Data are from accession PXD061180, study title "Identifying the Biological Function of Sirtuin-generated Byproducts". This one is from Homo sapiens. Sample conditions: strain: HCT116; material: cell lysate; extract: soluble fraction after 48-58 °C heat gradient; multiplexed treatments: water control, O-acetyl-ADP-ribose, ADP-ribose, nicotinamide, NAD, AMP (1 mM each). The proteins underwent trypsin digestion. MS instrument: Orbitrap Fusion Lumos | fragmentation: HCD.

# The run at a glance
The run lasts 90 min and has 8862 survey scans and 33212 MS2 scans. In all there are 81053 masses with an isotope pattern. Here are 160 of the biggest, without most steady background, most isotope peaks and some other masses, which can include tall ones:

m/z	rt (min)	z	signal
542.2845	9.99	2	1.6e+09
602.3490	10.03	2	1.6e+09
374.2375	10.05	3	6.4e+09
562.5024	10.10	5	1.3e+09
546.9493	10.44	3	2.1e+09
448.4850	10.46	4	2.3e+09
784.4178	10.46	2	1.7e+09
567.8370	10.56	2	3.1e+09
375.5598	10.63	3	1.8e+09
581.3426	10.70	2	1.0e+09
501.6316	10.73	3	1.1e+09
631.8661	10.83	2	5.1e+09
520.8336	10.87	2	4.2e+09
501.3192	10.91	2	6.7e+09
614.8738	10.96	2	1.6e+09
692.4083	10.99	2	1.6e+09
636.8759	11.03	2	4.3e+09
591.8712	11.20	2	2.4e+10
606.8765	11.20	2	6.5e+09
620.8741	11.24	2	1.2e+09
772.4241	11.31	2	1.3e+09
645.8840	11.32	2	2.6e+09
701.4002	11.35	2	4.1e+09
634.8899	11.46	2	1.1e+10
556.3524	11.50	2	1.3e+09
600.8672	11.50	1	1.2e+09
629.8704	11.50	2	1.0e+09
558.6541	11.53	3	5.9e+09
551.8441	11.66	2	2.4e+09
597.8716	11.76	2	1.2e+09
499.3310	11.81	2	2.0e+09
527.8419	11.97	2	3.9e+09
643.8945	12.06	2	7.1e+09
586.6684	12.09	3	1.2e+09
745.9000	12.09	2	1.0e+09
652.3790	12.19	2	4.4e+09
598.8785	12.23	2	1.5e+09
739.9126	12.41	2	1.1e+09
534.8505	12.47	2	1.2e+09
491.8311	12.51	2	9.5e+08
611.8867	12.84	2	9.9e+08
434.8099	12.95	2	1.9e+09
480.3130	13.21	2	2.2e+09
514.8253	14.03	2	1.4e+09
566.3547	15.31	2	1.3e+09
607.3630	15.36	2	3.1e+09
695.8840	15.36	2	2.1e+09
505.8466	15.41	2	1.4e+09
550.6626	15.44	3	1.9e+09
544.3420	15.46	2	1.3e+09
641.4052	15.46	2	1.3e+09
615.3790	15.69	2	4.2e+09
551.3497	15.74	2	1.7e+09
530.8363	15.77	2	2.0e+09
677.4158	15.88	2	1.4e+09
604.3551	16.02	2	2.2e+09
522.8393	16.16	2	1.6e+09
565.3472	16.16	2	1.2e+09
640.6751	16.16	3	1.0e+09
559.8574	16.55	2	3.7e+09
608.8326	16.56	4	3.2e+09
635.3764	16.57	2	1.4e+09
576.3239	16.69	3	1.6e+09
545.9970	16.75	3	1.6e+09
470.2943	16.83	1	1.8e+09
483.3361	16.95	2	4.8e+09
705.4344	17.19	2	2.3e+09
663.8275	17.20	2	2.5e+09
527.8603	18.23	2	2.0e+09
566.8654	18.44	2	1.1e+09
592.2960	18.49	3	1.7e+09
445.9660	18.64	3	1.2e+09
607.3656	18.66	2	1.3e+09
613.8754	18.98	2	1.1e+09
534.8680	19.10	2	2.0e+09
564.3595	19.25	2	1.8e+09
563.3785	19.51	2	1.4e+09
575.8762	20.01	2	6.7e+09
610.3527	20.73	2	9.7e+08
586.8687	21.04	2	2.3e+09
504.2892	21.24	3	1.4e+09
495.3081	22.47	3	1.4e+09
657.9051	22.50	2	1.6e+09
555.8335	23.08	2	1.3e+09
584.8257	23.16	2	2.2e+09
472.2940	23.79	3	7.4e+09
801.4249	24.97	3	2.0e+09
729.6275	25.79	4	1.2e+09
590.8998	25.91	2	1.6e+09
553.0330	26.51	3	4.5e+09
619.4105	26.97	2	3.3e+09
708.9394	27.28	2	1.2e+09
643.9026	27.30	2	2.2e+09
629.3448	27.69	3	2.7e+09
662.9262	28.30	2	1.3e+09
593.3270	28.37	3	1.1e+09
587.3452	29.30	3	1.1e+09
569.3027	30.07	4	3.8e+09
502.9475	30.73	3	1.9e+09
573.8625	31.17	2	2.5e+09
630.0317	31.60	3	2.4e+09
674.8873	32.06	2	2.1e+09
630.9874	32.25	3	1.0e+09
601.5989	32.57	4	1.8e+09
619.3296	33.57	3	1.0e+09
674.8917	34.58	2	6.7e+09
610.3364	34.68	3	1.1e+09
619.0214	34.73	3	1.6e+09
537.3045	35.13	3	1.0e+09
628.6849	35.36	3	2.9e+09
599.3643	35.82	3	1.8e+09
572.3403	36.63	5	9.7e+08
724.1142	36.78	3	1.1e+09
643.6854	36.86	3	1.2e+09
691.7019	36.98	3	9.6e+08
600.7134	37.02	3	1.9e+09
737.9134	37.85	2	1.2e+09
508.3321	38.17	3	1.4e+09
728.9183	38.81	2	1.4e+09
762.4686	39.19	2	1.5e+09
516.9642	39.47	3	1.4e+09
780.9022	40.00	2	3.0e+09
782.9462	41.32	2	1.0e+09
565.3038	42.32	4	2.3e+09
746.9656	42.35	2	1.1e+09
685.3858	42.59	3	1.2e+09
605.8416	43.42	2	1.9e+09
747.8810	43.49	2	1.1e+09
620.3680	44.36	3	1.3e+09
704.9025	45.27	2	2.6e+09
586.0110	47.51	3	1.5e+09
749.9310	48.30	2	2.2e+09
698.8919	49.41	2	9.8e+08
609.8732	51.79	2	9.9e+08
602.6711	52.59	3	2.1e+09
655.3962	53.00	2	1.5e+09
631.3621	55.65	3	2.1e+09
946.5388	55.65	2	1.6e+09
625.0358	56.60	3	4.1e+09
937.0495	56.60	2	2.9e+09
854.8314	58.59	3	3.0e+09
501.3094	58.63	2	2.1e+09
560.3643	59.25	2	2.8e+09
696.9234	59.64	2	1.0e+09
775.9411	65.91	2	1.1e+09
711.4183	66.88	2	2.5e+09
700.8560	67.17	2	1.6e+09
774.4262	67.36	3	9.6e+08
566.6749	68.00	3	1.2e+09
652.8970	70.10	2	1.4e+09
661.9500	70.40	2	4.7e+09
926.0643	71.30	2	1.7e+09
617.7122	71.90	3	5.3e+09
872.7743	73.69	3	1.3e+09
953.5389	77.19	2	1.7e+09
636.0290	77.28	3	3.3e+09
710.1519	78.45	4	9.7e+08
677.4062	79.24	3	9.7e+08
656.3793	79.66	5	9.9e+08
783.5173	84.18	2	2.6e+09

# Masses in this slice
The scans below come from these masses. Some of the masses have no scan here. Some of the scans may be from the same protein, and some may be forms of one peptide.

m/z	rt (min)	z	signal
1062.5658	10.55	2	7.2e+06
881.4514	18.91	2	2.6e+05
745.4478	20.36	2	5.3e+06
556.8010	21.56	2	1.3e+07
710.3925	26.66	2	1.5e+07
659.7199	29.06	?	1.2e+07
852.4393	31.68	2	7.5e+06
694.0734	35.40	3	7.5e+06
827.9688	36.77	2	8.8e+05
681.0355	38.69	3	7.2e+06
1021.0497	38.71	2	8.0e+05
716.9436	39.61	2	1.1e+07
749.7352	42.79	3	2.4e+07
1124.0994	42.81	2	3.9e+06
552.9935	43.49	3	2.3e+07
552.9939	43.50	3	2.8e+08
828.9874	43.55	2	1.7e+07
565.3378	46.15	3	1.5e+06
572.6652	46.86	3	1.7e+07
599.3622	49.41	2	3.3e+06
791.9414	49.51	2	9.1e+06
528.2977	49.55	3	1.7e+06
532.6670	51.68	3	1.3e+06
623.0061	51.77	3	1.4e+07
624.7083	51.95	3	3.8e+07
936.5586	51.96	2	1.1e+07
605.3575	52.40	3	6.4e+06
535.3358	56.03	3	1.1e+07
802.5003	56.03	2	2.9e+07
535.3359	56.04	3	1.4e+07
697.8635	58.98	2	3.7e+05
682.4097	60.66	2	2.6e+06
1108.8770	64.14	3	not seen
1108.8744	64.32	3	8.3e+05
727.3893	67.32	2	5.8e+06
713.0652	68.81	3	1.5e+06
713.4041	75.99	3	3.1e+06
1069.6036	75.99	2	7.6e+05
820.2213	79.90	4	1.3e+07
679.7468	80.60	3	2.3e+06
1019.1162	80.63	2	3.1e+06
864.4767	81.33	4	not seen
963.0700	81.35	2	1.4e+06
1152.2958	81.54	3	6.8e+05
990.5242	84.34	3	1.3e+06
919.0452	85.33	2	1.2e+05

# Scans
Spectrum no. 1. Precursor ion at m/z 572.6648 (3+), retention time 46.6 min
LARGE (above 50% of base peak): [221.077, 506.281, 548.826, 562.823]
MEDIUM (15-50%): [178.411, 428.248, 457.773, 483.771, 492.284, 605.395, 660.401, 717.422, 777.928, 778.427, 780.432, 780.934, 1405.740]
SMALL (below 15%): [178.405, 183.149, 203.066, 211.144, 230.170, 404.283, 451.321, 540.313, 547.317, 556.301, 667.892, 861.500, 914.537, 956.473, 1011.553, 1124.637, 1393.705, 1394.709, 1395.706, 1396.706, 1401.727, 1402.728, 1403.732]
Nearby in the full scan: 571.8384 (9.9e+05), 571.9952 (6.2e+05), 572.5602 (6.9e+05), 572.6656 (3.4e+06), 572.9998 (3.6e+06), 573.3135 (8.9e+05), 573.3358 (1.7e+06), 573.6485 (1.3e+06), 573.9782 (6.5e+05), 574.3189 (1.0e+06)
Assigned peaks: 404.283 b1+; 428.248 y5++; 451.321 y1+; 605.395 y3+; 861.500 b5+
Top hit: (tmtpro)-VTQLDLDGPK(tmtpro) and a sodium ion in place of a proton (+21.982 Da), position not fixed by the fragments
How sure: 40%
From: 28 kDa heat- and acid-stable phosphoprotein (PDAP1, Q13442), if the peptide is right

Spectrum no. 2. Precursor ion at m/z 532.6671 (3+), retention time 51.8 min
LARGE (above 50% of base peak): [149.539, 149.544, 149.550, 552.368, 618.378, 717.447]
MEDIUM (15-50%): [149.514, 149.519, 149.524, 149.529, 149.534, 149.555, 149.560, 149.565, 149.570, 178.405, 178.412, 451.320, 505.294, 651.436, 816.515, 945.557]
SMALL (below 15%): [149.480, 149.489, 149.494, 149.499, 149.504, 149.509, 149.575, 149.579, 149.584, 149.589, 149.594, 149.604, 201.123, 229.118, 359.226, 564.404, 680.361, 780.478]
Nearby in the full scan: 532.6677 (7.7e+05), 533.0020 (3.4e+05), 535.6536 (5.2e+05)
Assigned peaks: 451.320 y1+; 505.294 b2+; 552.368 y2+; 618.378 b3+; 651.436 y3+; 717.447 b4+; 780.478 y4+; 816.515 b5+; 945.557 b6+
Top hit: (tmtpro)-EALVVEVTK(tmtpro)
How sure: 99%
From: ATP-dependent RNA helicase A (DHX9, Q08211)

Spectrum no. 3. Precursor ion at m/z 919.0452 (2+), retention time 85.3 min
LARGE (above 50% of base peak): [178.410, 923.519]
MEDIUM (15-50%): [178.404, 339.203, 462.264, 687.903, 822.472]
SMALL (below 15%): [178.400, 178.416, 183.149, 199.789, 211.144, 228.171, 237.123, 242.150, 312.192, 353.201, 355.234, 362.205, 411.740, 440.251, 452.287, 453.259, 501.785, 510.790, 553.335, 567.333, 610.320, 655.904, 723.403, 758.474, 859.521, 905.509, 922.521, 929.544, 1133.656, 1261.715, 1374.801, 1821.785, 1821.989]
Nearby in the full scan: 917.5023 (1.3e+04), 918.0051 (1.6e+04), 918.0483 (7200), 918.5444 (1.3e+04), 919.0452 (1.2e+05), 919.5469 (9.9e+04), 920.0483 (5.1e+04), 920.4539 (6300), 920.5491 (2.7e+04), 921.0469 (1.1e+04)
Assigned peaks: 237.123 y2+; 312.192 int(TPL); 339.203 int(PLQ); 355.234 int(LQL); 440.251 int(TPLQ); 452.287 int(PLQL); 610.320 b3+; 723.403 b4+; 758.474 b5-CH4SO+; 822.472 b5+; 859.521 b6-CH4SO+; 905.509 b6-H2O+; 923.519 b6+; 1133.656 b8+; 1261.715 b9+; 1374.801 b10+
Top hit: (tmtpro)-GM(ox)TLVTPLQLLLFA
How sure: 99%
From: ATP-dependent RNA helicase A (DHX9, Q08211)

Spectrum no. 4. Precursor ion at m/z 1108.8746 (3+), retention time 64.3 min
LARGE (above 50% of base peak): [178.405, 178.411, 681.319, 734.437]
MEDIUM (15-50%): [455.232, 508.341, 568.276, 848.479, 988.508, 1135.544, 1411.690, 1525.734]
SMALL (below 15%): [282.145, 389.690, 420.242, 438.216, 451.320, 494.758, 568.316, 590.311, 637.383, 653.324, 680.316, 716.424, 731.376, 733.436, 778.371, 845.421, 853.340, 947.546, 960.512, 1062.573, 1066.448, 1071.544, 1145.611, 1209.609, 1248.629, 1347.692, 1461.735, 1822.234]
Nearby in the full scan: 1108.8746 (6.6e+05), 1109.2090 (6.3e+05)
Assigned peaks: 420.242 b1+; 451.320 y1+; 455.232 int(PPLM(ox)); 508.341 y2+; 568.316 int(PPLM(ox)L); 637.383 y3+; 653.324 a3+; 681.319 b3+; 716.424 y4-H2O+; 731.376 int(PPLM(ox)LY); 734.437 y4+; 778.371 b4+; 848.479 y5+; 947.546 y6+; 960.512 a6+; 988.508 b6+; 1062.573 y7+; 1071.544 b7-CH4SO+; 1135.544 b7+; 1145.611 y8-CH4SO+; 1209.609 y8+; 1248.629 b8+; 1347.692 b9-CH4SO+; 1411.690 b9+; 1461.735 b10-CH4SO+; 1525.734 b10+
Top hit: (tmtpro)-DTC(cam)PPLM(ox)LYNPTTYQM(ox)DVNPEGK(tmtpro)
How sure: 99%
From: Epidermal growth factor receptor (EGFR, P00533)

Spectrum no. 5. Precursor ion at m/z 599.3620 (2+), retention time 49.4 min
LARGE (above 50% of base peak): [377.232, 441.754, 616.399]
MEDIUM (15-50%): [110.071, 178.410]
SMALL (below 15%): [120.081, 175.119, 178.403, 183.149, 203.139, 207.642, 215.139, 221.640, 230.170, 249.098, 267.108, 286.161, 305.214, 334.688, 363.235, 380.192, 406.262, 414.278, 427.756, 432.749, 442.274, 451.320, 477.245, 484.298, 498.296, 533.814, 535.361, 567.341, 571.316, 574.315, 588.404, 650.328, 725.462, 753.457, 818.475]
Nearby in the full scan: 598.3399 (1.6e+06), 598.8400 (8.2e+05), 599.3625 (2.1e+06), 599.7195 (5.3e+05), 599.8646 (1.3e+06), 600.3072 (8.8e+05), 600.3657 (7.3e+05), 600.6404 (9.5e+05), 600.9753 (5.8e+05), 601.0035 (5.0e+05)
Assigned peaks: 110.071 imm. H; 203.139 y2+; 249.098 int(HE-H2O); 267.108 int(HE); 305.214 whole tag; 377.232 b4++; 380.192 int(LHE); 406.262 b1+; 432.749 b5-H2O++; 441.754 b5++; 477.245 int(PLHE); 498.296 b6++; 533.814 b7++; 588.404 a3+; 616.399 b3+; 725.462 a4+; 753.457 b4+
Top hit: (tmtpro)-TPLHEIAL
How sure: 95%
From: ATP-dependent RNA helicase A (DHX9, Q08211)

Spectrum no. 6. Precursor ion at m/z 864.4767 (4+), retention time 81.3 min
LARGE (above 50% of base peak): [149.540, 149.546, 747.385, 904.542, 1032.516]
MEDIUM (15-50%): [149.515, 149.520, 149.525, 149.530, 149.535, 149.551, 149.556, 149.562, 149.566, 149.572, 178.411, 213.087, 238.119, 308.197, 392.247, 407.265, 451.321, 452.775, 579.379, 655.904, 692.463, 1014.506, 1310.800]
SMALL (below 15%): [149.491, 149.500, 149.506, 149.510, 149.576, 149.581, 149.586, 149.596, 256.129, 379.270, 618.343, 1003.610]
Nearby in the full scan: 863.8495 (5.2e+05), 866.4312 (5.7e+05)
Assigned peaks: 213.087 int(PD); 238.119 int(TPG-H2O); 256.129 int(TPG); 308.197 int(PPI); 392.247 b1+; 407.265 int(PPIV); 451.321 y1+; 452.775 y5++; 579.379 y2+; 618.343 b3+; 655.904 y9++; 692.463 y3+; 747.385 b4+; 904.542 y5+; 1003.610 y6+; 1014.506 b7-H2O+; 1032.516 b7+; 1310.800 y9+
Top hit: (tmtpro)-SPEEPSTPGTVVSSPSISTPPIVPDIQK(tmtpro)
How sure: 90%
From: Pre-mRNA cleavage complex 2 protein Pcf11 (PCF11, O94913)

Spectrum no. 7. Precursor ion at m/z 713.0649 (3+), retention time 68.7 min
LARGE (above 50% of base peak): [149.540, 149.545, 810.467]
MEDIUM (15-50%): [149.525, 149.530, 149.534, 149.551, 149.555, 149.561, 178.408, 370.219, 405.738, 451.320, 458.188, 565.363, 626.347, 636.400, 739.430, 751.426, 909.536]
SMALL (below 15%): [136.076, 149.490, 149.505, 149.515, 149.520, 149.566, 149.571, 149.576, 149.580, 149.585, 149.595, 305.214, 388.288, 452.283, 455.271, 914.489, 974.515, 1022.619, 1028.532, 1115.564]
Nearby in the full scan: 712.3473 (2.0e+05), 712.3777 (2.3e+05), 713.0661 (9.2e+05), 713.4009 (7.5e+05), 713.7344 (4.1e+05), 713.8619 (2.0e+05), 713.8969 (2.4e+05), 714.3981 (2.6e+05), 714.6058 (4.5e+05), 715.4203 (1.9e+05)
Assigned peaks: 136.076 imm. Y; 305.214 whole tag; 451.320 y1+; 565.363 y2+; 626.347 b3+; 636.400 y3+; 739.430 b4+; 751.426 y4+; 810.467 b5+; 909.536 b6+; 914.489 y5+; 1022.619 b7+; 1028.532 y6+; 1115.564 y7+
Top hit: (tmtpro)-SYALAVLSNYDANK(tmtpro)
How sure: 99%
From: Epidermal growth factor receptor (EGFR, P00533)

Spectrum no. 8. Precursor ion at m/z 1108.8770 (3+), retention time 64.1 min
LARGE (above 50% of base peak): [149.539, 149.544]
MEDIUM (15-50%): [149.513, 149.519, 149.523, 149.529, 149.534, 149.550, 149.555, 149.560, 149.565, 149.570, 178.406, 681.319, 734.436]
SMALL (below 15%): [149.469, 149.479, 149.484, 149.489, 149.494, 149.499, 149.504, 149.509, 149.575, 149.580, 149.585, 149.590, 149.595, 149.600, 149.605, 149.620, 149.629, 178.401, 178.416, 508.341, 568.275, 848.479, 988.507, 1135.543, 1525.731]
Same precursor as scan 4 and at about the same time. The peaks in common include scan 4's b3+, b6+, b7+, b10+, y2+, y4+ and y5+.
Assigned peaks: 508.341 y2+; 681.319 b3+; 734.436 y4+; 848.479 y5+; 988.507 b6+; 1135.543 b7+; 1525.731 b10+
Top hit: (tmtpro)-DTC(cam)PPLM(ox)LYNPTTYQM(ox)DVNPEGK(tmtpro)
How sure: 90%
From: Epidermal growth factor receptor (EGFR, P00533)

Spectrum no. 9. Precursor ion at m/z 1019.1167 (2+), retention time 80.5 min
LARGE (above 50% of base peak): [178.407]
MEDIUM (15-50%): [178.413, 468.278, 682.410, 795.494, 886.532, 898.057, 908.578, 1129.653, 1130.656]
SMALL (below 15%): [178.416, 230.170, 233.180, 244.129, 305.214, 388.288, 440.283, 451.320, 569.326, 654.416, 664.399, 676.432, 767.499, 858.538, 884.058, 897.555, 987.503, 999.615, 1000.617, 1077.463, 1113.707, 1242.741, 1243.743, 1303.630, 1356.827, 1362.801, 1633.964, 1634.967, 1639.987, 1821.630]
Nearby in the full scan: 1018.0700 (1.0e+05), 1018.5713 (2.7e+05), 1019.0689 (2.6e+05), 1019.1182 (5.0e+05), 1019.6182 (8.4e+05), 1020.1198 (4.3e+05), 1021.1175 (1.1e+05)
Assigned peaks: 244.129 y2+; 305.214 whole tag; 440.283 a1+; 468.278 b1+; 569.326 b2+; 654.416 a3+; 664.399 b3-H2O+; 676.432 y3+; 682.410 b3+; 767.499 a4+; 795.494 b4+; 886.532 y5-NH3+; 897.555 b10++; 908.578 b5+; 1129.653 y7+; 1130.656 y7+ M+1; 1242.741 y8+; 1243.743 y8+ M+1
Top hit: (tmtpro)-YTIIIPENLK(tmtpro)PQ
How sure: 99%
From: Cytoplasmic aconitate hydratase (ACO1, P21399)

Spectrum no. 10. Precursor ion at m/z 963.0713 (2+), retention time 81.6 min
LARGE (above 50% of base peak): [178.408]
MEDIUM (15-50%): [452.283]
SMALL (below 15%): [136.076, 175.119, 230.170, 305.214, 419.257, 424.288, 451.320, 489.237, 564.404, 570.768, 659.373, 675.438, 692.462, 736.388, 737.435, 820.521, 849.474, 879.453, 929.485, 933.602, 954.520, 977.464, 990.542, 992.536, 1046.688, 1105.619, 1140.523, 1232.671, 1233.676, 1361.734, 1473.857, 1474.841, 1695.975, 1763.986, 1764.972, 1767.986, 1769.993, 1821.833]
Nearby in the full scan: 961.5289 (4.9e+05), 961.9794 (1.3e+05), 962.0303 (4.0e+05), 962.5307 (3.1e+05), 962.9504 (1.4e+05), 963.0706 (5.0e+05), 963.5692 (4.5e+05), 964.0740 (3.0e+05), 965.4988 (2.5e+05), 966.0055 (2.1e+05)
Assigned peaks: 305.214 whole tag; 424.288 a1+; 451.320 y1+; 452.283 b1+; 564.404 y2+; 675.438 y3-NH3+; 692.462 y3+; 737.435 y10++; 820.521 y4+; 879.453 b5+; 933.602 y5+; 992.536 b6+; 1046.688 y6+; 1105.619 b7+; 1233.676 b8+; 1361.734 b9+; 1473.857 y10+
Top hit: (tmtpro)-FPNSELLQQLK(tmtpro)
How sure: 99%
From: Lysine-specific demethylase 5C (KDM5C, P41229)

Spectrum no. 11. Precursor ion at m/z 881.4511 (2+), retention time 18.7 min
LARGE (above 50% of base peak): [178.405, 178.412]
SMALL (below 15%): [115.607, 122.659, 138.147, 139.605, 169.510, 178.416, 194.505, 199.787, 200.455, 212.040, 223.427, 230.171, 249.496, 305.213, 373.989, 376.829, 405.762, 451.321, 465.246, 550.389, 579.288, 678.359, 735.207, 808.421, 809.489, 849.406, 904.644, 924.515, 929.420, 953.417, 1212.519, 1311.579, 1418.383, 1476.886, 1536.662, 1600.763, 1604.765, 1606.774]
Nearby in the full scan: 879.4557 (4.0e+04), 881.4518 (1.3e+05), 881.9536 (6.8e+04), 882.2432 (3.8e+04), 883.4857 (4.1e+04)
Assigned peaks: 305.213 whole tag; 451.321 y1+; 465.246 b1+; 550.389 y2+; 579.288 b2+; 678.359 b3+; 809.489 y4+; 924.515 y5+; 953.417 b5+; 1212.519 b7+; 1311.579 b8+
Top hit: (tmtpro)-C(cam)NVC(cam)DC(cam)VVK(tmtpro)
How sure: 90%
From: Zinc finger matrin-type protein 2 (ZMAT2, Q96NC0)

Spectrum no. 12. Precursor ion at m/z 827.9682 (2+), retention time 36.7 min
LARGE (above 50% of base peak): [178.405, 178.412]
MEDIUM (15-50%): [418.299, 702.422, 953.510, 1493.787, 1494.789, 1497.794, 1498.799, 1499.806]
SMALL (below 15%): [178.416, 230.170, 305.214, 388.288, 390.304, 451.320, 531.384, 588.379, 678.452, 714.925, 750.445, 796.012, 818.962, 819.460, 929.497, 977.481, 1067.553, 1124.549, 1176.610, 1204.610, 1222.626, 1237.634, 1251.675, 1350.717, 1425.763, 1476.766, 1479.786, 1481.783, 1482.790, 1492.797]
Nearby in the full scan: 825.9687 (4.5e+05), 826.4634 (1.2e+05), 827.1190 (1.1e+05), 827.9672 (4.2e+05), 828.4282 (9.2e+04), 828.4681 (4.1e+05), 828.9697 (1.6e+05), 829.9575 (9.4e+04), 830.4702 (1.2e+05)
Assigned peaks: 305.214 whole tag; 390.304 a1+; 418.299 b1+; 451.320 y1+; 531.384 b2+; 588.379 y2+; 678.452 b3+; 702.422 y3+; 818.962 p-H2O++; 819.460 p-NH3++; 953.510 b5+; 977.481 y5+; 1067.553 b6+; 1124.549 y6+; 1176.610 a7+; 1204.610 b7+; 1237.634 y7+
Top hit: (tmtpro)-LLFC(cam)DNHK(tmtpro)
How sure: 99%
From: Enhancer of mRNA-decapping protein 4 (EDC4, Q6P2E9)

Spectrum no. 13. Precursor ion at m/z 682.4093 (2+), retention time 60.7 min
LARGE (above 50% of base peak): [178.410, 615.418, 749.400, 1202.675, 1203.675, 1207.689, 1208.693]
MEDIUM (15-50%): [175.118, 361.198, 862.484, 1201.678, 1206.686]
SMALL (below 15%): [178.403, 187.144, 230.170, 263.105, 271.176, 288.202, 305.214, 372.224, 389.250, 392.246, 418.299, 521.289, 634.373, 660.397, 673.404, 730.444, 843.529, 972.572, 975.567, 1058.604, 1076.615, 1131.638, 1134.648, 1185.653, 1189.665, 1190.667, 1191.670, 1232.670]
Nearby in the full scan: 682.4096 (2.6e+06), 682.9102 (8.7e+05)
Assigned peaks: 175.118 y1+; 271.176 y2-NH3+; 288.202 y2+; 305.214 whole tag; 372.224 y3-NH3+; 389.250 y3+; 392.246 b1+; 521.289 b2+; 615.418 y5+; 634.373 b3+; 673.404 p-H2O++; 730.444 y6+; 749.400 b4+; 843.529 y7+; 862.484 b5+; 972.572 y8+; 975.567 b6+; 1058.604 b7-H2O+; 1076.615 b7+
Top hit: (tmtpro)-SEIDLLTIR
How sure: 99%
From: Annexin A10 (ANXA10, Q9UJ72)

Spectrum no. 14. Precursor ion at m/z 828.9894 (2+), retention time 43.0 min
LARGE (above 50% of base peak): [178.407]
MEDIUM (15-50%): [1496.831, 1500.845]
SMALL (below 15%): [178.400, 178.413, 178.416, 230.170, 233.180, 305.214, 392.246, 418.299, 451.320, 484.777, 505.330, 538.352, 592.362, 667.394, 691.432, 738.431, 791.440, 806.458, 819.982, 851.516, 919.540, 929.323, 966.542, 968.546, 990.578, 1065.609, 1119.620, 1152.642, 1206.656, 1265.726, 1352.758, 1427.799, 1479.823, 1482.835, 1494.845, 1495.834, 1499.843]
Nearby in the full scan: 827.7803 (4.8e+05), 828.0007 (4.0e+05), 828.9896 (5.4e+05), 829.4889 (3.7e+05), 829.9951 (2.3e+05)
Assigned peaks: 305.214 whole tag; 392.246 b1+; 451.320 y1+; 505.330 b2+; 538.352 y2+; 592.362 b3+; 667.394 y3+; 691.432 b4+; 738.431 y4+; 806.458 b5+; 819.982 p-H2O++; 851.516 y5+; 919.540 b6+; 966.542 y6+; 990.578 b7+; 1065.609 y7+; 1119.620 b8+; 1152.642 y8+; 1206.656 b9+; 1265.726 y9+
Top hit: (tmtpro)-SISVDLAESK(tmtpro)
How sure: 99%
From: Kinetochore-associated protein DSN1 homolog (DSN1, Q9H410)

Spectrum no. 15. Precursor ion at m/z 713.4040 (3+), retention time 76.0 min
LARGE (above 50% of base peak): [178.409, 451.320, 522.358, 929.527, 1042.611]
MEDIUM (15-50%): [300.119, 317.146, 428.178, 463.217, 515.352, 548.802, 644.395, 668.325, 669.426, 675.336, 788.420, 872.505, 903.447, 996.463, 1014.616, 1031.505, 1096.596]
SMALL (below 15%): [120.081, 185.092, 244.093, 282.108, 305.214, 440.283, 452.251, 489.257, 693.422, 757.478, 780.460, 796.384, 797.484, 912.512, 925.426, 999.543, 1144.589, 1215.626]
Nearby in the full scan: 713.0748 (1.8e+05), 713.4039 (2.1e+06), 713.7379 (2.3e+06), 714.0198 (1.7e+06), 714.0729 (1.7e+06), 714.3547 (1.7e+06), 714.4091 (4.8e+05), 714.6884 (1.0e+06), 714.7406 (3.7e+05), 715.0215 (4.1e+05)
Assigned peaks: 120.081 imm. F; 185.092 int(PS); 244.093 int(DQ); 282.108 int(PSD-H2O); 300.119 int(PSD); 305.214 whole tag; 428.178 int(PSDQ); 451.320 y1+; 515.352 b2+; 522.358 y2+; 548.802 y7++; 644.395 b3+; 669.426 y3+; 757.478 b4+; 780.460 y4-NH3+; 797.484 y4+; 872.505 b5+; 912.512 y5+; 929.527 b6+; 999.543 y6+; 1014.616 a7+; 1042.611 b7+; 1096.596 y7+
Top hit: (tmtpro)-PIELDGLPSDQFAK(tmtpro)
How sure: 99%
From: Glutamine and serine-rich protein 1 (QSER1, Q2KHR3)

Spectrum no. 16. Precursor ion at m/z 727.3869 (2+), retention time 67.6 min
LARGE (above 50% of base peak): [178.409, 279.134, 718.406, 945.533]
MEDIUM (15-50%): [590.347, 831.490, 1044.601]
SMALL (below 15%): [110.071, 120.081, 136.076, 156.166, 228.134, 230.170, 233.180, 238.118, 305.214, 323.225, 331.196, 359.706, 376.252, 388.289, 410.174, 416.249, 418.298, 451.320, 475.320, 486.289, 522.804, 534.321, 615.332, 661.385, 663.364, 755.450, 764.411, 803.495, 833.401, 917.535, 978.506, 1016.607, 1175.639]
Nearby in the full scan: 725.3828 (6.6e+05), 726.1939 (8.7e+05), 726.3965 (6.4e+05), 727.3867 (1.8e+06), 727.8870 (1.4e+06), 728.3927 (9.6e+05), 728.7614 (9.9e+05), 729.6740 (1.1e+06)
Assigned peaks: 136.076 imm. Y; 228.134 int(LN); 279.134 y2+; 305.214 whole tag; 376.252 b1+; 410.174 y3+; 475.320 b2+; 590.347 b3+; 661.385 b4+; 718.406 b5+; 803.495 a6+; 831.490 b6+; 917.535 a7+; 945.533 b7+; 1016.607 a8+; 1044.601 b8+; 1175.639 b9+
Top hit: (tmtpro)-AVDAGLNVMPY
How sure: 99%
From: Cytoplasmic aconitate hydratase (ACO1, P21399)

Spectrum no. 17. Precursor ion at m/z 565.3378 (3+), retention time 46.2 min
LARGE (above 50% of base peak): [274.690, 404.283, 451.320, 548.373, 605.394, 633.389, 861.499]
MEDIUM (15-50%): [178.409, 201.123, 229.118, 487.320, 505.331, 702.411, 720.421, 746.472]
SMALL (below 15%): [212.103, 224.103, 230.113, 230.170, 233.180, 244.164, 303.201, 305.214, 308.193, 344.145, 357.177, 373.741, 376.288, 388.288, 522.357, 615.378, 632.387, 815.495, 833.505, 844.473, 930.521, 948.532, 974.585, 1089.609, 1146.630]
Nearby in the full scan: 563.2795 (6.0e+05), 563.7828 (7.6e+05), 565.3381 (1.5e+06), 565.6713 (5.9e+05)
Assigned peaks: 201.123 int(LD-CO); 212.103 int(TQ-H2O); 229.118 int(LD); 230.113 int(TQ); 274.690 y2++; 303.201 y3++; 305.214 whole tag; 344.145 int(DLD); 357.177 int(QLD); 376.288 a1+; 404.283 b1+; 451.320 y1+; 487.320 b2-H2O+; 505.331 b2+; 548.373 y2+; 605.394 y3+; 615.378 b3-H2O+; 633.389 b3+; 702.411 y4-H2O+; 720.421 y4+; 746.472 b4+; 815.495 y5-H2O+; 833.505 y5+; 844.473 b5-NH3+; 861.499 b5+; 930.521 y6-H2O+; 948.532 y6+; 974.585 b6+; 1089.609 b7+; 1146.630 b8+
Top hit: (tmtpro)-VTQLDLDGPK(tmtpro)
How sure: 99%
From: 28 kDa heat- and acid-stable phosphoprotein (PDAP1, Q13442)

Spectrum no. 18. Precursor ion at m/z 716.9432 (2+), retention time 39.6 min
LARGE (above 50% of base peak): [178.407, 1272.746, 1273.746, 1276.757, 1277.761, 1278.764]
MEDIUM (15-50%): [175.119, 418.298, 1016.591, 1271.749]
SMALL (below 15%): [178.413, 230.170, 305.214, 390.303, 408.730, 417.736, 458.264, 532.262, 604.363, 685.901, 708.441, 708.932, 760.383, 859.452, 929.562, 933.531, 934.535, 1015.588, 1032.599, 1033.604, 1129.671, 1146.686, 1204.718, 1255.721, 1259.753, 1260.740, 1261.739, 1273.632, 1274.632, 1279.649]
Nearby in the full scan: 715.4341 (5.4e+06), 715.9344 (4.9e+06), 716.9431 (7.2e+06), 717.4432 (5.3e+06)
Assigned peaks: 175.119 y1+; 305.214 whole tag; 390.303 a1+; 418.298 b1+; 933.531 b6+; 1015.588 y9+; 1032.599 b7+
Top hit: (tmtpro)-ISQNSVVIIR
How sure: 75%
From: ATP-dependent RNA helicase A (DHX9, Q08211), if the peptide is right

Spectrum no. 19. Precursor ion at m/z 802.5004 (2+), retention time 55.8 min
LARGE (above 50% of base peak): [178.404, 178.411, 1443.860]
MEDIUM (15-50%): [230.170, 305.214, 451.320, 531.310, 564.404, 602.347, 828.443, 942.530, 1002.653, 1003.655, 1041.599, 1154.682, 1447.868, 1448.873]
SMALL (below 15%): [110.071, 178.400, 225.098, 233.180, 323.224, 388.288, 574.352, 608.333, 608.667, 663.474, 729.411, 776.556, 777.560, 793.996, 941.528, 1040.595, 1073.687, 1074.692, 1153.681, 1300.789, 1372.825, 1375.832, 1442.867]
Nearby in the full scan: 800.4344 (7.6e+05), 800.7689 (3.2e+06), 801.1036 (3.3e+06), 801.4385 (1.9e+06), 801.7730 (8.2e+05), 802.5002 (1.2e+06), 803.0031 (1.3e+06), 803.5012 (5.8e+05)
Assigned peaks: 305.214 whole tag; 451.320 y1+; 531.310 b2+; 564.404 y2+; 574.352 a3+; 602.347 b3+; 663.474 y3+; 776.556 y4+; 828.443 b5+; 941.528 b6+; 1002.653 y6+; 1040.595 b7+; 1073.687 y7+; 1153.681 b8+
Top hit: (tmtpro)-PEAPELVLK(tmtpro)
How sure: 99%
From: Bifunctional 3'-phosphoadenosine 5'-phosphosulfate synthase 1 (PAPSS1, O43252)

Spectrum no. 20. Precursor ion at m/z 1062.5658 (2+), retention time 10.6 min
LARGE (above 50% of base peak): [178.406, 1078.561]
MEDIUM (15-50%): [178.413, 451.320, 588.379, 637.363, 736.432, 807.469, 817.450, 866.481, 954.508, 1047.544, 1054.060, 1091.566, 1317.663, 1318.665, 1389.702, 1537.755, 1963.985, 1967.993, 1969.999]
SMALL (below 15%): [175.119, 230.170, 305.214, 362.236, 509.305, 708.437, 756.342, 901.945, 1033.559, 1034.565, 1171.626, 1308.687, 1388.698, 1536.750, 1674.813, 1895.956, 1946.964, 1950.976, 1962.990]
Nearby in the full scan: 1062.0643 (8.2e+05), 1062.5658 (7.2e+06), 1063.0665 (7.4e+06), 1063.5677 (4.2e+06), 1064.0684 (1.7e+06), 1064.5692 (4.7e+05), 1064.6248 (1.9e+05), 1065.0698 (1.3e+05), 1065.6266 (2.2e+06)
Assigned peaks: 305.214 whole tag; 362.236 b1+; 451.320 y1+; 509.305 b2+; 588.379 y2+; 637.363 b3+; 708.437 a4+; 736.432 b4+; 807.469 b5+; 817.450 y4+; 954.508 y5+; 1033.559 b7+; 1054.060 p-NH3++; 1091.566 y6+; 1317.663 y8+; 1318.665 y8+ M+1; 1388.698 y9+; 1536.750 b11+
Top hit: (tmtpro)-GFQVAPEHHNDHK(tmtpro)
How sure: 99%
From: Cytoplasmic aconitate hydratase (ACO1, P21399)

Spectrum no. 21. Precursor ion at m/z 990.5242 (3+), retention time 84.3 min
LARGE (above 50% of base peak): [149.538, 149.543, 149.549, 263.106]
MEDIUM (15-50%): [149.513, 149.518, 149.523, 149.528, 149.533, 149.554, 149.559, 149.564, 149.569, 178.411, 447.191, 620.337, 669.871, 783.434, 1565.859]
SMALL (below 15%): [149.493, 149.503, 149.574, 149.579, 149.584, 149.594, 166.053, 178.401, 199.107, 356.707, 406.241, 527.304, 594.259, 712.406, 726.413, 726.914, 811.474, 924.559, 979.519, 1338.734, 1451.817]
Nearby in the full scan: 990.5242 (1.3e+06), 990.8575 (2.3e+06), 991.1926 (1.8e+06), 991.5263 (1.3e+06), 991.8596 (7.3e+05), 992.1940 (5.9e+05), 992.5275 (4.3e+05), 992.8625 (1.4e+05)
Assigned peaks: 166.053 y1+; 199.107 y2-CH4SO+; 263.106 y2+; 356.707 b4++; 406.241 b5++; 447.191 y4+; 527.304 b7++; 594.259 y5+; 620.337 b9++; 669.871 b10++; 712.406 b4+; 726.413 b11++; 726.914 b11++ M+1; 783.434 b12++; 811.474 b5+; 924.559 b6+; 1338.734 b10+; 1451.817 b11+; 1565.859 b12+
Top hit: (tmtpro)-QHAAVLEEGVLNPETTVVAIFPSPM(ox)
How sure: 95%
From: Bifunctional 3'-phosphoadenosine 5'-phosphosulfate synthase 1 (PAPSS1, O43252)

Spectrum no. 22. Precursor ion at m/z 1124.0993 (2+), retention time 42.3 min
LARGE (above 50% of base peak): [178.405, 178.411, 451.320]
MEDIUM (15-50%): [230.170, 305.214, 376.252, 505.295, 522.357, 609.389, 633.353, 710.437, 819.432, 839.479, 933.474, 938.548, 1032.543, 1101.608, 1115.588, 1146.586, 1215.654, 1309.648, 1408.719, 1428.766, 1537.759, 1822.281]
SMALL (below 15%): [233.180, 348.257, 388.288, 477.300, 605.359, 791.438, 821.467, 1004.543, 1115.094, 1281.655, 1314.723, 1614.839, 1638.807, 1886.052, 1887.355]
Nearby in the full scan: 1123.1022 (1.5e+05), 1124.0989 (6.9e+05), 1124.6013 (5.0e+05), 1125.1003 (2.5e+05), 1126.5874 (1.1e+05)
Assigned peaks: 305.214 whole tag; 348.257 a1+; 376.252 b1+; 451.320 y1+; 477.300 a2+; 505.295 b2+; 522.357 y2+; 605.359 a3+; 609.389 y3+; 633.353 b3+; 710.437 y4+; 791.438 a4+; 819.432 b4+; 821.467 y5-H2O+; 839.479 y5+; 933.474 b5+; 938.548 y6+; 1004.543 a6+; 1032.543 b6+; 1101.608 y7+; 1115.094 p-H2O++; 1115.588 p-NH3++; 1146.586 b7+; 1215.654 y8+; 1281.655 a8+; 1309.648 b8+; 1314.723 y9+; 1408.719 b9+; 1428.766 y10+; 1537.759 b10+; 1614.839 y11+; 1638.807 b11+
Top hit: (tmtpro)-AEQWNVNYVETSAK(tmtpro)
How sure: 99%
From: Ras-related protein Ral-A (RALA, P11233)

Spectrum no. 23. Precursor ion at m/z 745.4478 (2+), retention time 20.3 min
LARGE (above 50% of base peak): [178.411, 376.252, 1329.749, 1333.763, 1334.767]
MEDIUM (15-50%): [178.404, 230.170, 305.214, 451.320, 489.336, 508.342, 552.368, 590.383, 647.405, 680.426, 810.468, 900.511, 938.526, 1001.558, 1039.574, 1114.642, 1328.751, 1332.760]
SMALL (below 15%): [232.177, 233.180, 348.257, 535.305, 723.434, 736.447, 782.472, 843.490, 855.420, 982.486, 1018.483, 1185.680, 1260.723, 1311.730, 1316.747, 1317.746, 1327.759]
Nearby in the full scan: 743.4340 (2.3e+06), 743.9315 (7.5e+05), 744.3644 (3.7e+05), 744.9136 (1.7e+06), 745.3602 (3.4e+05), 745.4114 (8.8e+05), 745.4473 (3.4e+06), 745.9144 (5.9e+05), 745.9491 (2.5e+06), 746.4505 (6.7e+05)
Assigned peaks: 305.214 whole tag; 348.257 a1+; 376.252 b1+; 451.320 y1+; 489.336 b2+; 552.368 y2+; 590.383 b3+; 647.405 b4+; 680.426 y3+; 736.447 p-H2O++; 782.472 a5+; 810.468 b5+; 843.490 y4+; 900.511 y5+; 938.526 b6+; 1001.558 y6+; 1039.574 b7+; 1114.642 y7+
Top hit: (tmtpro)-ALTGYQTK(tmtpro)
How sure: 99%
From: Probable ATP-dependent RNA helicase DDX46 (DDX46, Q7L014)

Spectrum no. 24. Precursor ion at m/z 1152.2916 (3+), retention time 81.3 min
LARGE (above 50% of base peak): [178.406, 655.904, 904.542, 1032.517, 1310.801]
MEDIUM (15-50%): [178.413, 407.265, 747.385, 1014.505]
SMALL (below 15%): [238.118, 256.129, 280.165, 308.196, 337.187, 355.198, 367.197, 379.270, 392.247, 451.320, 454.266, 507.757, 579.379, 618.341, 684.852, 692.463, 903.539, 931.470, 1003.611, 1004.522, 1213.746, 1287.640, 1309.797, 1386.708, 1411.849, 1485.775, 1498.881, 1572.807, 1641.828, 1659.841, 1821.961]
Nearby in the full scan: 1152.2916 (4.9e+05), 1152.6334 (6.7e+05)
Same neutral mass as scan 6, at another charge and at about the same time. Shared peaks include that scan's b7+, y1+, y2+, y3+, y5+, y6+, y9+ and y9++.
Assigned peaks: 238.118 int(TPG-H2O); 256.129 int(TPG); 308.196 int(PPI); 355.198 int(PGTV); 392.247 b1+; 407.265 int(PPIV); 451.320 y1+; 454.266 int(PGTVV); 579.379 y2+; 618.341 b3+; 655.904 y9++; 692.463 y3+; 747.385 b4+; 904.542 y5+; 931.470 b6+; 1003.611 y6+; 1004.522 a7+; 1014.505 b7-H2O+; 1032.517 b7+; 1213.746 y8+; 1287.640 b10+; 1310.801 y9+; 1386.708 b11+; 1411.849 y10+; 1485.775 b12+; 1498.881 y11+; 1572.807 b13+; 1641.828 b14-H2O+; 1659.841 b14+
Top hit: (tmtpro)-SPEEPSTPGTVVSSPSISTPPIVPDIQK(tmtpro)
How sure: 90%
From: Pre-mRNA cleavage complex 2 protein Pcf11 (PCF11, O94913)

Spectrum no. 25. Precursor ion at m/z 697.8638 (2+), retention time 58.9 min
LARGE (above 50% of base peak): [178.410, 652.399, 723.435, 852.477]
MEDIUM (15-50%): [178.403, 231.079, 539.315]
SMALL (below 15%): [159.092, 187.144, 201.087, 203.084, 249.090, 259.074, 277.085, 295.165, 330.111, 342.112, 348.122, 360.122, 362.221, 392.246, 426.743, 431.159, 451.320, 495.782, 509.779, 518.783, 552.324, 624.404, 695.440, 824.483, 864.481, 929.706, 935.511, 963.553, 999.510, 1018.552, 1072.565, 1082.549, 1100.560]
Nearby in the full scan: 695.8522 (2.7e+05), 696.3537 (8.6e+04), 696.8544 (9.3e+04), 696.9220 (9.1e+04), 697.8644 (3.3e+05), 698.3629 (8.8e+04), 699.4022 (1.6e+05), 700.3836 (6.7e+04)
Assigned peaks: 201.087 int(AE); 231.079 int(M(ox)T-H2O); 249.090 int(M(ox)T); 259.074 int(EM(ox)-H2O); 277.085 int(EM(ox)); 295.165 y2+; 330.111 int(AEM(ox)-H2O); 348.122 int(AEM(ox)); 392.246 b1+; 539.315 b2+; 624.404 a3+; 652.399 b3+; 695.440 a4+; 723.435 b4+; 824.483 a5+; 852.477 b5+; 935.511 b6-CH4SO+; 999.510 b6+; 1072.565 a7+; 1082.549 b7-H2O+; 1100.560 b7+
Top hit: (tmtpro)-SFIAEM(ox)TIY
How sure: 99%
From: ATP-dependent RNA helicase A (DHX9, Q08211)

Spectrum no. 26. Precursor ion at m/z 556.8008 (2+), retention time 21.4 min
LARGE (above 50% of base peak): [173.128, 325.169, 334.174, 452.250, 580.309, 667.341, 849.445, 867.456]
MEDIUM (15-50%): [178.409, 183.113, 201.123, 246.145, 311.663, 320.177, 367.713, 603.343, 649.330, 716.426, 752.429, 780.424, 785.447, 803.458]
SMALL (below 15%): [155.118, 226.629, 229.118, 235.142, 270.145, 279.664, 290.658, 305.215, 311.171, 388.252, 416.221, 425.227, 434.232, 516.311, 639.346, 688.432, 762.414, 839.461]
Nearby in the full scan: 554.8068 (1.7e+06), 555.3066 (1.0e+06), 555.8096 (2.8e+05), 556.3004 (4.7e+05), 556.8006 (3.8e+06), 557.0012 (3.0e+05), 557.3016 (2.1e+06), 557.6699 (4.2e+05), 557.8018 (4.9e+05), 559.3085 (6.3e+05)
Assigned peaks: 173.128 int(SL-CO); 183.113 int(SL-H2O); 201.123 int(SL); 229.118 y2-NH3+; 246.145 y2+; 305.215 whole tag; 452.250 b1+; 516.311 b2-CH4SO+; 580.309 b2+; 603.343 b3-CH4SO+; 639.346 a3+; 649.330 b3-H2O+; 667.341 b3+; 716.426 b4-CH4SO+; 752.429 a4+; 762.414 b4-H2O+; 780.424 b4+; 803.458 b5-CH4SO+; 839.461 a5+; 849.445 b5-H2O+; 867.456 b5+
Top hit: (tmtpro)-M(ox)QSLSLN
How sure: 99%
From: 28 kDa heat- and acid-stable phosphoprotein (PDAP1, Q13442)

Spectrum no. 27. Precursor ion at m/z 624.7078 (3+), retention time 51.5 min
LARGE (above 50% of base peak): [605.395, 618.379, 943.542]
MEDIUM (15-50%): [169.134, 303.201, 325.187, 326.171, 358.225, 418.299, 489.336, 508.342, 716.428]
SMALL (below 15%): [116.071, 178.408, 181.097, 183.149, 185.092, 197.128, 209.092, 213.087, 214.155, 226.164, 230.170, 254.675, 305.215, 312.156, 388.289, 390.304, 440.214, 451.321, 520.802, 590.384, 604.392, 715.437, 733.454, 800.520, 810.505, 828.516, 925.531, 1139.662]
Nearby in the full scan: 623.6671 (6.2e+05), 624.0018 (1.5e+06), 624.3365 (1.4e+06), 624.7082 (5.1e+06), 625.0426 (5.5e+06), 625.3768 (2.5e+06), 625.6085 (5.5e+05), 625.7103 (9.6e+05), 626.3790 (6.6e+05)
Assigned peaks: 169.134 int(PV-CO); 185.092 int(DP-CO); 197.128 int(PV); 213.087 int(DP); 226.164 y1++; 254.675 y2++; 303.201 y3++; 305.215 whole tag; 312.156 int(DPV); 325.187 int(PVQ); 326.171 int(PLD); 390.304 a1+; 418.299 b1+; 440.214 int(DPVQ); 451.321 y1+; 489.336 b2+; 508.342 y2+; 590.384 a3+; 605.395 y3+; 618.379 b3+; 715.437 b4+; 716.428 y4-NH3+; 733.454 y4+; 800.520 a5+; 810.505 b5-H2O+; 828.516 b5+; 925.531 b6-H2O+; 943.542 b6+; 1139.662 b8+
Top hit: (tmtpro)-LAEPLDPVQPGK(tmtpro)
How sure: 99%
From: Cytoplasmic aconitate hydratase (ACO1, P21399)

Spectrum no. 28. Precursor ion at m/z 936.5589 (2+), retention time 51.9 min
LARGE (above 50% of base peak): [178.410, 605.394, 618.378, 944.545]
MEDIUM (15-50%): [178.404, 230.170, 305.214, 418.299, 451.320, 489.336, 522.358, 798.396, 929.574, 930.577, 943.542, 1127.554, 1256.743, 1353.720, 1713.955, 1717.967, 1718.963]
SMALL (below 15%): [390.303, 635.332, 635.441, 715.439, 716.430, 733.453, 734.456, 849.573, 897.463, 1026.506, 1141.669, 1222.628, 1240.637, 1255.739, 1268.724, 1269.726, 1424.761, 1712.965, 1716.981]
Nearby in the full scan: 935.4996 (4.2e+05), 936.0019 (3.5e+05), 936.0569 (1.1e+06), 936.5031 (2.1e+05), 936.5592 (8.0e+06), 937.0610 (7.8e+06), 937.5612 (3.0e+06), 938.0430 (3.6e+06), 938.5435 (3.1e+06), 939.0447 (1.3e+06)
The same neutral mass as scan 27, at another charge and at about the same time. Shared peaks include scan 27's b1+, b2+, b3+, b6+, y1+, y3+ and y4+.
Assigned peaks: 305.214 whole tag; 390.303 a1+; 418.299 b1+; 451.320 y1+; 489.336 b2+; 605.394 y3+; 618.378 b3+; 715.439 y4-H2O+; 716.430 y4-NH3+; 733.453 y4+; 929.574 y6+; 943.542 b6+
Top hit: (tmtpro)-LAEPLDPVQPGK(tmtpro)
How sure: 99%
From: Cytoplasmic aconitate hydratase (ACO1, P21399)

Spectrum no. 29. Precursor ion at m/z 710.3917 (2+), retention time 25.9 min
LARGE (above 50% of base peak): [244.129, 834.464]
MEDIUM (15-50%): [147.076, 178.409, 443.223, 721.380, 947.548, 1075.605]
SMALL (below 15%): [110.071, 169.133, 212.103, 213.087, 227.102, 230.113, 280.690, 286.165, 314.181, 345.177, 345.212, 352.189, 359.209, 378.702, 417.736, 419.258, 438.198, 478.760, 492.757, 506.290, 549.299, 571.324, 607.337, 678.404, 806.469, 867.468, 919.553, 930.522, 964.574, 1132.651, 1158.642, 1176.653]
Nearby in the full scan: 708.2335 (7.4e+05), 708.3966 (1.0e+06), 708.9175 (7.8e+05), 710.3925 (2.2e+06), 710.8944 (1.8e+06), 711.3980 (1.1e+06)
Assigned peaks: 147.076 y1+; 212.103 int(QT-H2O); 227.102 y2-NH3+; 230.113 int(QT); 244.129 y2+; 345.177 y3+; 419.258 b1+; 506.290 b2+; 607.337 b3+; 721.380 b4+; 806.469 a5+; 834.464 b5+; 919.553 a6+; 930.522 b6-NH3+; 947.548 b6+; 1075.605 b7+; 1158.642 b8-H2O+; 1176.653 b8+
Top hit: (tmtpro)-NSTNLIQTPQ
How sure: 99%
From: Glutamine and serine-rich protein 1 (QSER1, Q2KHR3)

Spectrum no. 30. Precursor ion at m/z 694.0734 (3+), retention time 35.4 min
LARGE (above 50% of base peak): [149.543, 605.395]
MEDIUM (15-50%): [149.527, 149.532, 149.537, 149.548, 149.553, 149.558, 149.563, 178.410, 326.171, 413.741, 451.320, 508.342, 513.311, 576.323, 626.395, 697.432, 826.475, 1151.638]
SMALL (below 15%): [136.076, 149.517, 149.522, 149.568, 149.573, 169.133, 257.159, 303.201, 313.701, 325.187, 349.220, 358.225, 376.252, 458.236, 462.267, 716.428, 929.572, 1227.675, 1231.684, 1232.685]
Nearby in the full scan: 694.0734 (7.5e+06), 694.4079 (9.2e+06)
Against scan 28, this peptide measures about 208.10 Da heavier. Recurring here: scan 28's y1+, y3+ and y6+. Shifted by that mass: scan 28's b1+ to 626.395 (b3+ here), b2+ to 697.432 (b4+ here), b3+ to 826.475 (b5+ here), b6+ to 1151.638 (b8+ here).
Assigned peaks: 257.159 b2++; 303.201 y3++; 313.701 b3++; 325.187 int(PVQ); 326.171 int(PLD); 349.220 b4++; 376.252 b1+; 413.741 b5++; 451.320 y1+; 462.267 b6++; 508.342 y2+; 513.311 b2+; 576.323 b8++; 605.395 y3+; 626.395 b3+; 697.432 b4+; 716.428 y4-NH3+; 826.475 b5+; 929.572 y6+; 1151.638 b8+
Top hit: (tmtpro)-AHLAEPLDPVQPGK(tmtpro)
How sure: 99%
From: Cytoplasmic aconitate hydratase (ACO1, P21399)

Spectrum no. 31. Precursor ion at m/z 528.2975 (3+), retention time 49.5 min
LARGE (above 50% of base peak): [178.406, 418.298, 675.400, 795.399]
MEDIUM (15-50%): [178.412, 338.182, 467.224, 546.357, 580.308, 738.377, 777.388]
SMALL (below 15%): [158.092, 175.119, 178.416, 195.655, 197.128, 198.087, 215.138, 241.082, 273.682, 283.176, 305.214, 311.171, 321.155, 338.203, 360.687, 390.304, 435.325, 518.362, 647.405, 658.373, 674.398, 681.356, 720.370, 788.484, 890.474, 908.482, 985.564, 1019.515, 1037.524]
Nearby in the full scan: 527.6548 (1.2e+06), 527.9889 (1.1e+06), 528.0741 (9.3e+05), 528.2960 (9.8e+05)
Assigned peaks: 158.092 y1-NH3+; 175.119 y1+; 197.128 int(TL-H2O); 215.138 int(TL); 305.214 whole tag; 321.155 y2-NH3+; 338.182 y2+; 360.687 y6-H2O++; 390.304 a1+; 418.298 b1+; 467.224 y3+; 518.362 a2+; 546.357 b2+; 580.308 y4+; 647.405 a3+; 658.373 b3-NH3+; 675.400 b3+; 681.356 y5+; 720.370 y6-H2O+; 738.377 y6+; 777.388 y7-H2O+; 788.484 b4+; 795.399 y7+; 890.474 y8-H2O+; 908.482 y8+; 985.564 b7-H2O+; 1019.515 y9-H2O+; 1037.524 y9+
Top hit: (tmtpro)-LQELGGTLEYR
How sure: 99%
From: Thiamine-triphosphatase (THTPA, Q9BU02)

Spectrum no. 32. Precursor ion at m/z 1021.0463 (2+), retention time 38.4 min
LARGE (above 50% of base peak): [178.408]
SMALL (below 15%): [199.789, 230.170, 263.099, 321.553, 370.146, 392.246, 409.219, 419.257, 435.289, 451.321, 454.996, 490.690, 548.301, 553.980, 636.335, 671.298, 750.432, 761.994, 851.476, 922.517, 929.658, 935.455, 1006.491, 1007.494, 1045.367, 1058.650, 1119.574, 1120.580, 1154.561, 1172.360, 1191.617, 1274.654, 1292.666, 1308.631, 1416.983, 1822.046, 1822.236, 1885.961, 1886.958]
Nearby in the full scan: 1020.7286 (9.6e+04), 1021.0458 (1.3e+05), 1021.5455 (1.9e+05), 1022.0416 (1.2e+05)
Assigned peaks: 419.257 b1+; 451.321 y1+; 548.301 b2+; 750.432 y4+; 851.476 y5+; 922.517 y6+; 935.455 b5+; 1006.491 b6+; 1119.574 b7+; 1120.580 b7+ M+1
Top hit: (tmtpro)-NESWNALATPSDK(tmtpro)
How sure: 99%
From: Cytoplasmic aconitate hydratase (ACO1, P21399)

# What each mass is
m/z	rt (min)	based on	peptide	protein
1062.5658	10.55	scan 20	(tmtpro)-GFQVAPEHHNDHK(tmtpro)	ACO1
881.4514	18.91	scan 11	(tmtpro)-C(cam)NVC(cam)DC(cam)VVK(tmtpro)	ZMAT2
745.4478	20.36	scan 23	(tmtpro)-ALTGYQTK(tmtpro)	DDX46
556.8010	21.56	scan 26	(tmtpro)-M(ox)QSLSLN	PDAP1
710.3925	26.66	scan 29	(tmtpro)-NSTNLIQTPQ	QSER1
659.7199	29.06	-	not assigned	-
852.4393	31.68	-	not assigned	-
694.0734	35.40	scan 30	(tmtpro)-AHLAEPLDPVQPGK(tmtpro)	ACO1
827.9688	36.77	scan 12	(tmtpro)-LLFC(cam)DNHK(tmtpro)	EDC4
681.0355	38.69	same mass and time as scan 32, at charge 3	(tmtpro)-NESWNALATPSDK(tmtpro)	ACO1
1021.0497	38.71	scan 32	(tmtpro)-NESWNALATPSDK(tmtpro)	ACO1
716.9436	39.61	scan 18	(tmtpro)-ISQNSVVIIR (uncertain)	DHX9, if the peptide is right
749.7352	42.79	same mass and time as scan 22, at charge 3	(tmtpro)-AEQWNVNYVETSAK(tmtpro)	RALA
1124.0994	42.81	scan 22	(tmtpro)-AEQWNVNYVETSAK(tmtpro)	RALA
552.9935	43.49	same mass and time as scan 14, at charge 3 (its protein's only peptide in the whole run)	(tmtpro)-SISVDLAESK(tmtpro)	DSN1 (rests on one peptide)
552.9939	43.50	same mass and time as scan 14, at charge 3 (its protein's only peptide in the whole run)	(tmtpro)-SISVDLAESK(tmtpro)	DSN1 (rests on one peptide)
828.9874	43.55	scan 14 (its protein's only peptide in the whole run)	(tmtpro)-SISVDLAESK(tmtpro)	DSN1 (rests on one peptide)
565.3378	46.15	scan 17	(tmtpro)-VTQLDLDGPK(tmtpro)	PDAP1
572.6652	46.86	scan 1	(tmtpro)-VTQLDLDGPK(tmtpro) + a sodium ion in place of a proton (+21.982 Da) (site open) (only a guess)	PDAP1, if the peptide is right
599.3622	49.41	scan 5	(tmtpro)-TPLHEIAL	DHX9
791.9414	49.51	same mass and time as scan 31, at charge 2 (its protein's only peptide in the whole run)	(tmtpro)-LQELGGTLEYR	THTPA (rests on one peptide)
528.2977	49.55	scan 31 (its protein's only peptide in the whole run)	(tmtpro)-LQELGGTLEYR	THTPA (rests on one peptide)
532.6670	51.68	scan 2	(tmtpro)-EALVVEVTK(tmtpro)	DHX9
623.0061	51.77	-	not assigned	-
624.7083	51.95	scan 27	(tmtpro)-LAEPLDPVQPGK(tmtpro)	ACO1
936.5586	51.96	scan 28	(tmtpro)-LAEPLDPVQPGK(tmtpro)	ACO1
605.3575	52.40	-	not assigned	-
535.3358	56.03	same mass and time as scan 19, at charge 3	(tmtpro)-PEAPELVLK(tmtpro)	PAPSS1
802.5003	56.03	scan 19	(tmtpro)-PEAPELVLK(tmtpro)	PAPSS1
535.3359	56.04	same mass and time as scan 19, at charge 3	(tmtpro)-PEAPELVLK(tmtpro)	PAPSS1
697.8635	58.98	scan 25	(tmtpro)-SFIAEM(ox)TIY	DHX9
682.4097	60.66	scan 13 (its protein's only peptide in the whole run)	(tmtpro)-SEIDLLTIR	ANXA10 (rests on one peptide)
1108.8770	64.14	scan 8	(tmtpro)-DTC(cam)PPLM(ox)LYNPTTYQM(ox)DVNPEGK(tmtpro)	EGFR
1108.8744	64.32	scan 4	(tmtpro)-DTC(cam)PPLM(ox)LYNPTTYQM(ox)DVNPEGK(tmtpro)	EGFR
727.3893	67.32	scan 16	(tmtpro)-AVDAGLNVMPY	ACO1
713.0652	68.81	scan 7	(tmtpro)-SYALAVLSNYDANK(tmtpro)	EGFR
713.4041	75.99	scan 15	(tmtpro)-PIELDGLPSDQFAK(tmtpro)	QSER1
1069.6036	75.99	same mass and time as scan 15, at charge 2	(tmtpro)-PIELDGLPSDQFAK(tmtpro)	QSER1
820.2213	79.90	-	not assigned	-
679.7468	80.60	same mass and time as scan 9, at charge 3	(tmtpro)-YTIIIPENLK(tmtpro)PQ	ACO1
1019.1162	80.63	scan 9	(tmtpro)-YTIIIPENLK(tmtpro)PQ	ACO1
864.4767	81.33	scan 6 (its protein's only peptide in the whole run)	(tmtpro)-SPEEPSTPGTVVSSPSISTPPIVPDIQK(tmtpro)	PCF11 (rests on one peptide)
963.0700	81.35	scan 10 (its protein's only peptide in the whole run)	(tmtpro)-FPNSELLQQLK(tmtpro)	KDM5C (rests on one peptide)
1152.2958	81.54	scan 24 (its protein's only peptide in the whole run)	(tmtpro)-SPEEPSTPGTVVSSPSISTPPIVPDIQK(tmtpro)	PCF11 (rests on one peptide)
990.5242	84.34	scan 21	(tmtpro)-QHAAVLEEGVLNPETTVVAIFPSPM(ox)	PAPSS1
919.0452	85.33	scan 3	(tmtpro)-GM(ox)TLVTPLQLLLFA	DHX9

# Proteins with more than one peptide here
- Scans 2, 3, 5 and 25: 4 peptides of ATP-dependent RNA helicase A (DHX9, Q08211). These scans cover residues 210-218, 796-803, 1058-1071 and 1108-1116 of its 1270 residues. Scan 18 may belong here too.
- Scans 4, 7 and 8: 2 peptides of Epidermal growth factor receptor (EGFR, P00533). These scans cover residues 116-129 and 262-284 of its 1210 residues.
- Scans 9, 16, 20, 27, 28, 30 and 32: 6 peptides of Cytoplasmic aconitate hydratase (ACO1, P21399). These scans cover residues 6-19, 401-413, 456-466, 620-632 and 835-846 of its 889 residues.
- Scans 15 and 29: 2 peptides of Glutamine and serine-rich protein 1 (QSER1, Q2KHR3). These scans cover residues 659-668 and 1317-1330 of its 1735 residues.
- Scans 17 and 26: 2 peptides of 28 kDa heat- and acid-stable phosphoprotein (PDAP1, Q13442). These scans cover residues 96-105 and 174-180 of its 181 residues. Scan 1 may belong here too.
- Scans 19 and 21: 2 peptides of Bifunctional 3'-phosphoadenosine 5'-phosphosulfate synthase 1 (PAPSS1, O43252). These scans cover residues 195-203 and 471-495 of its 624 residues.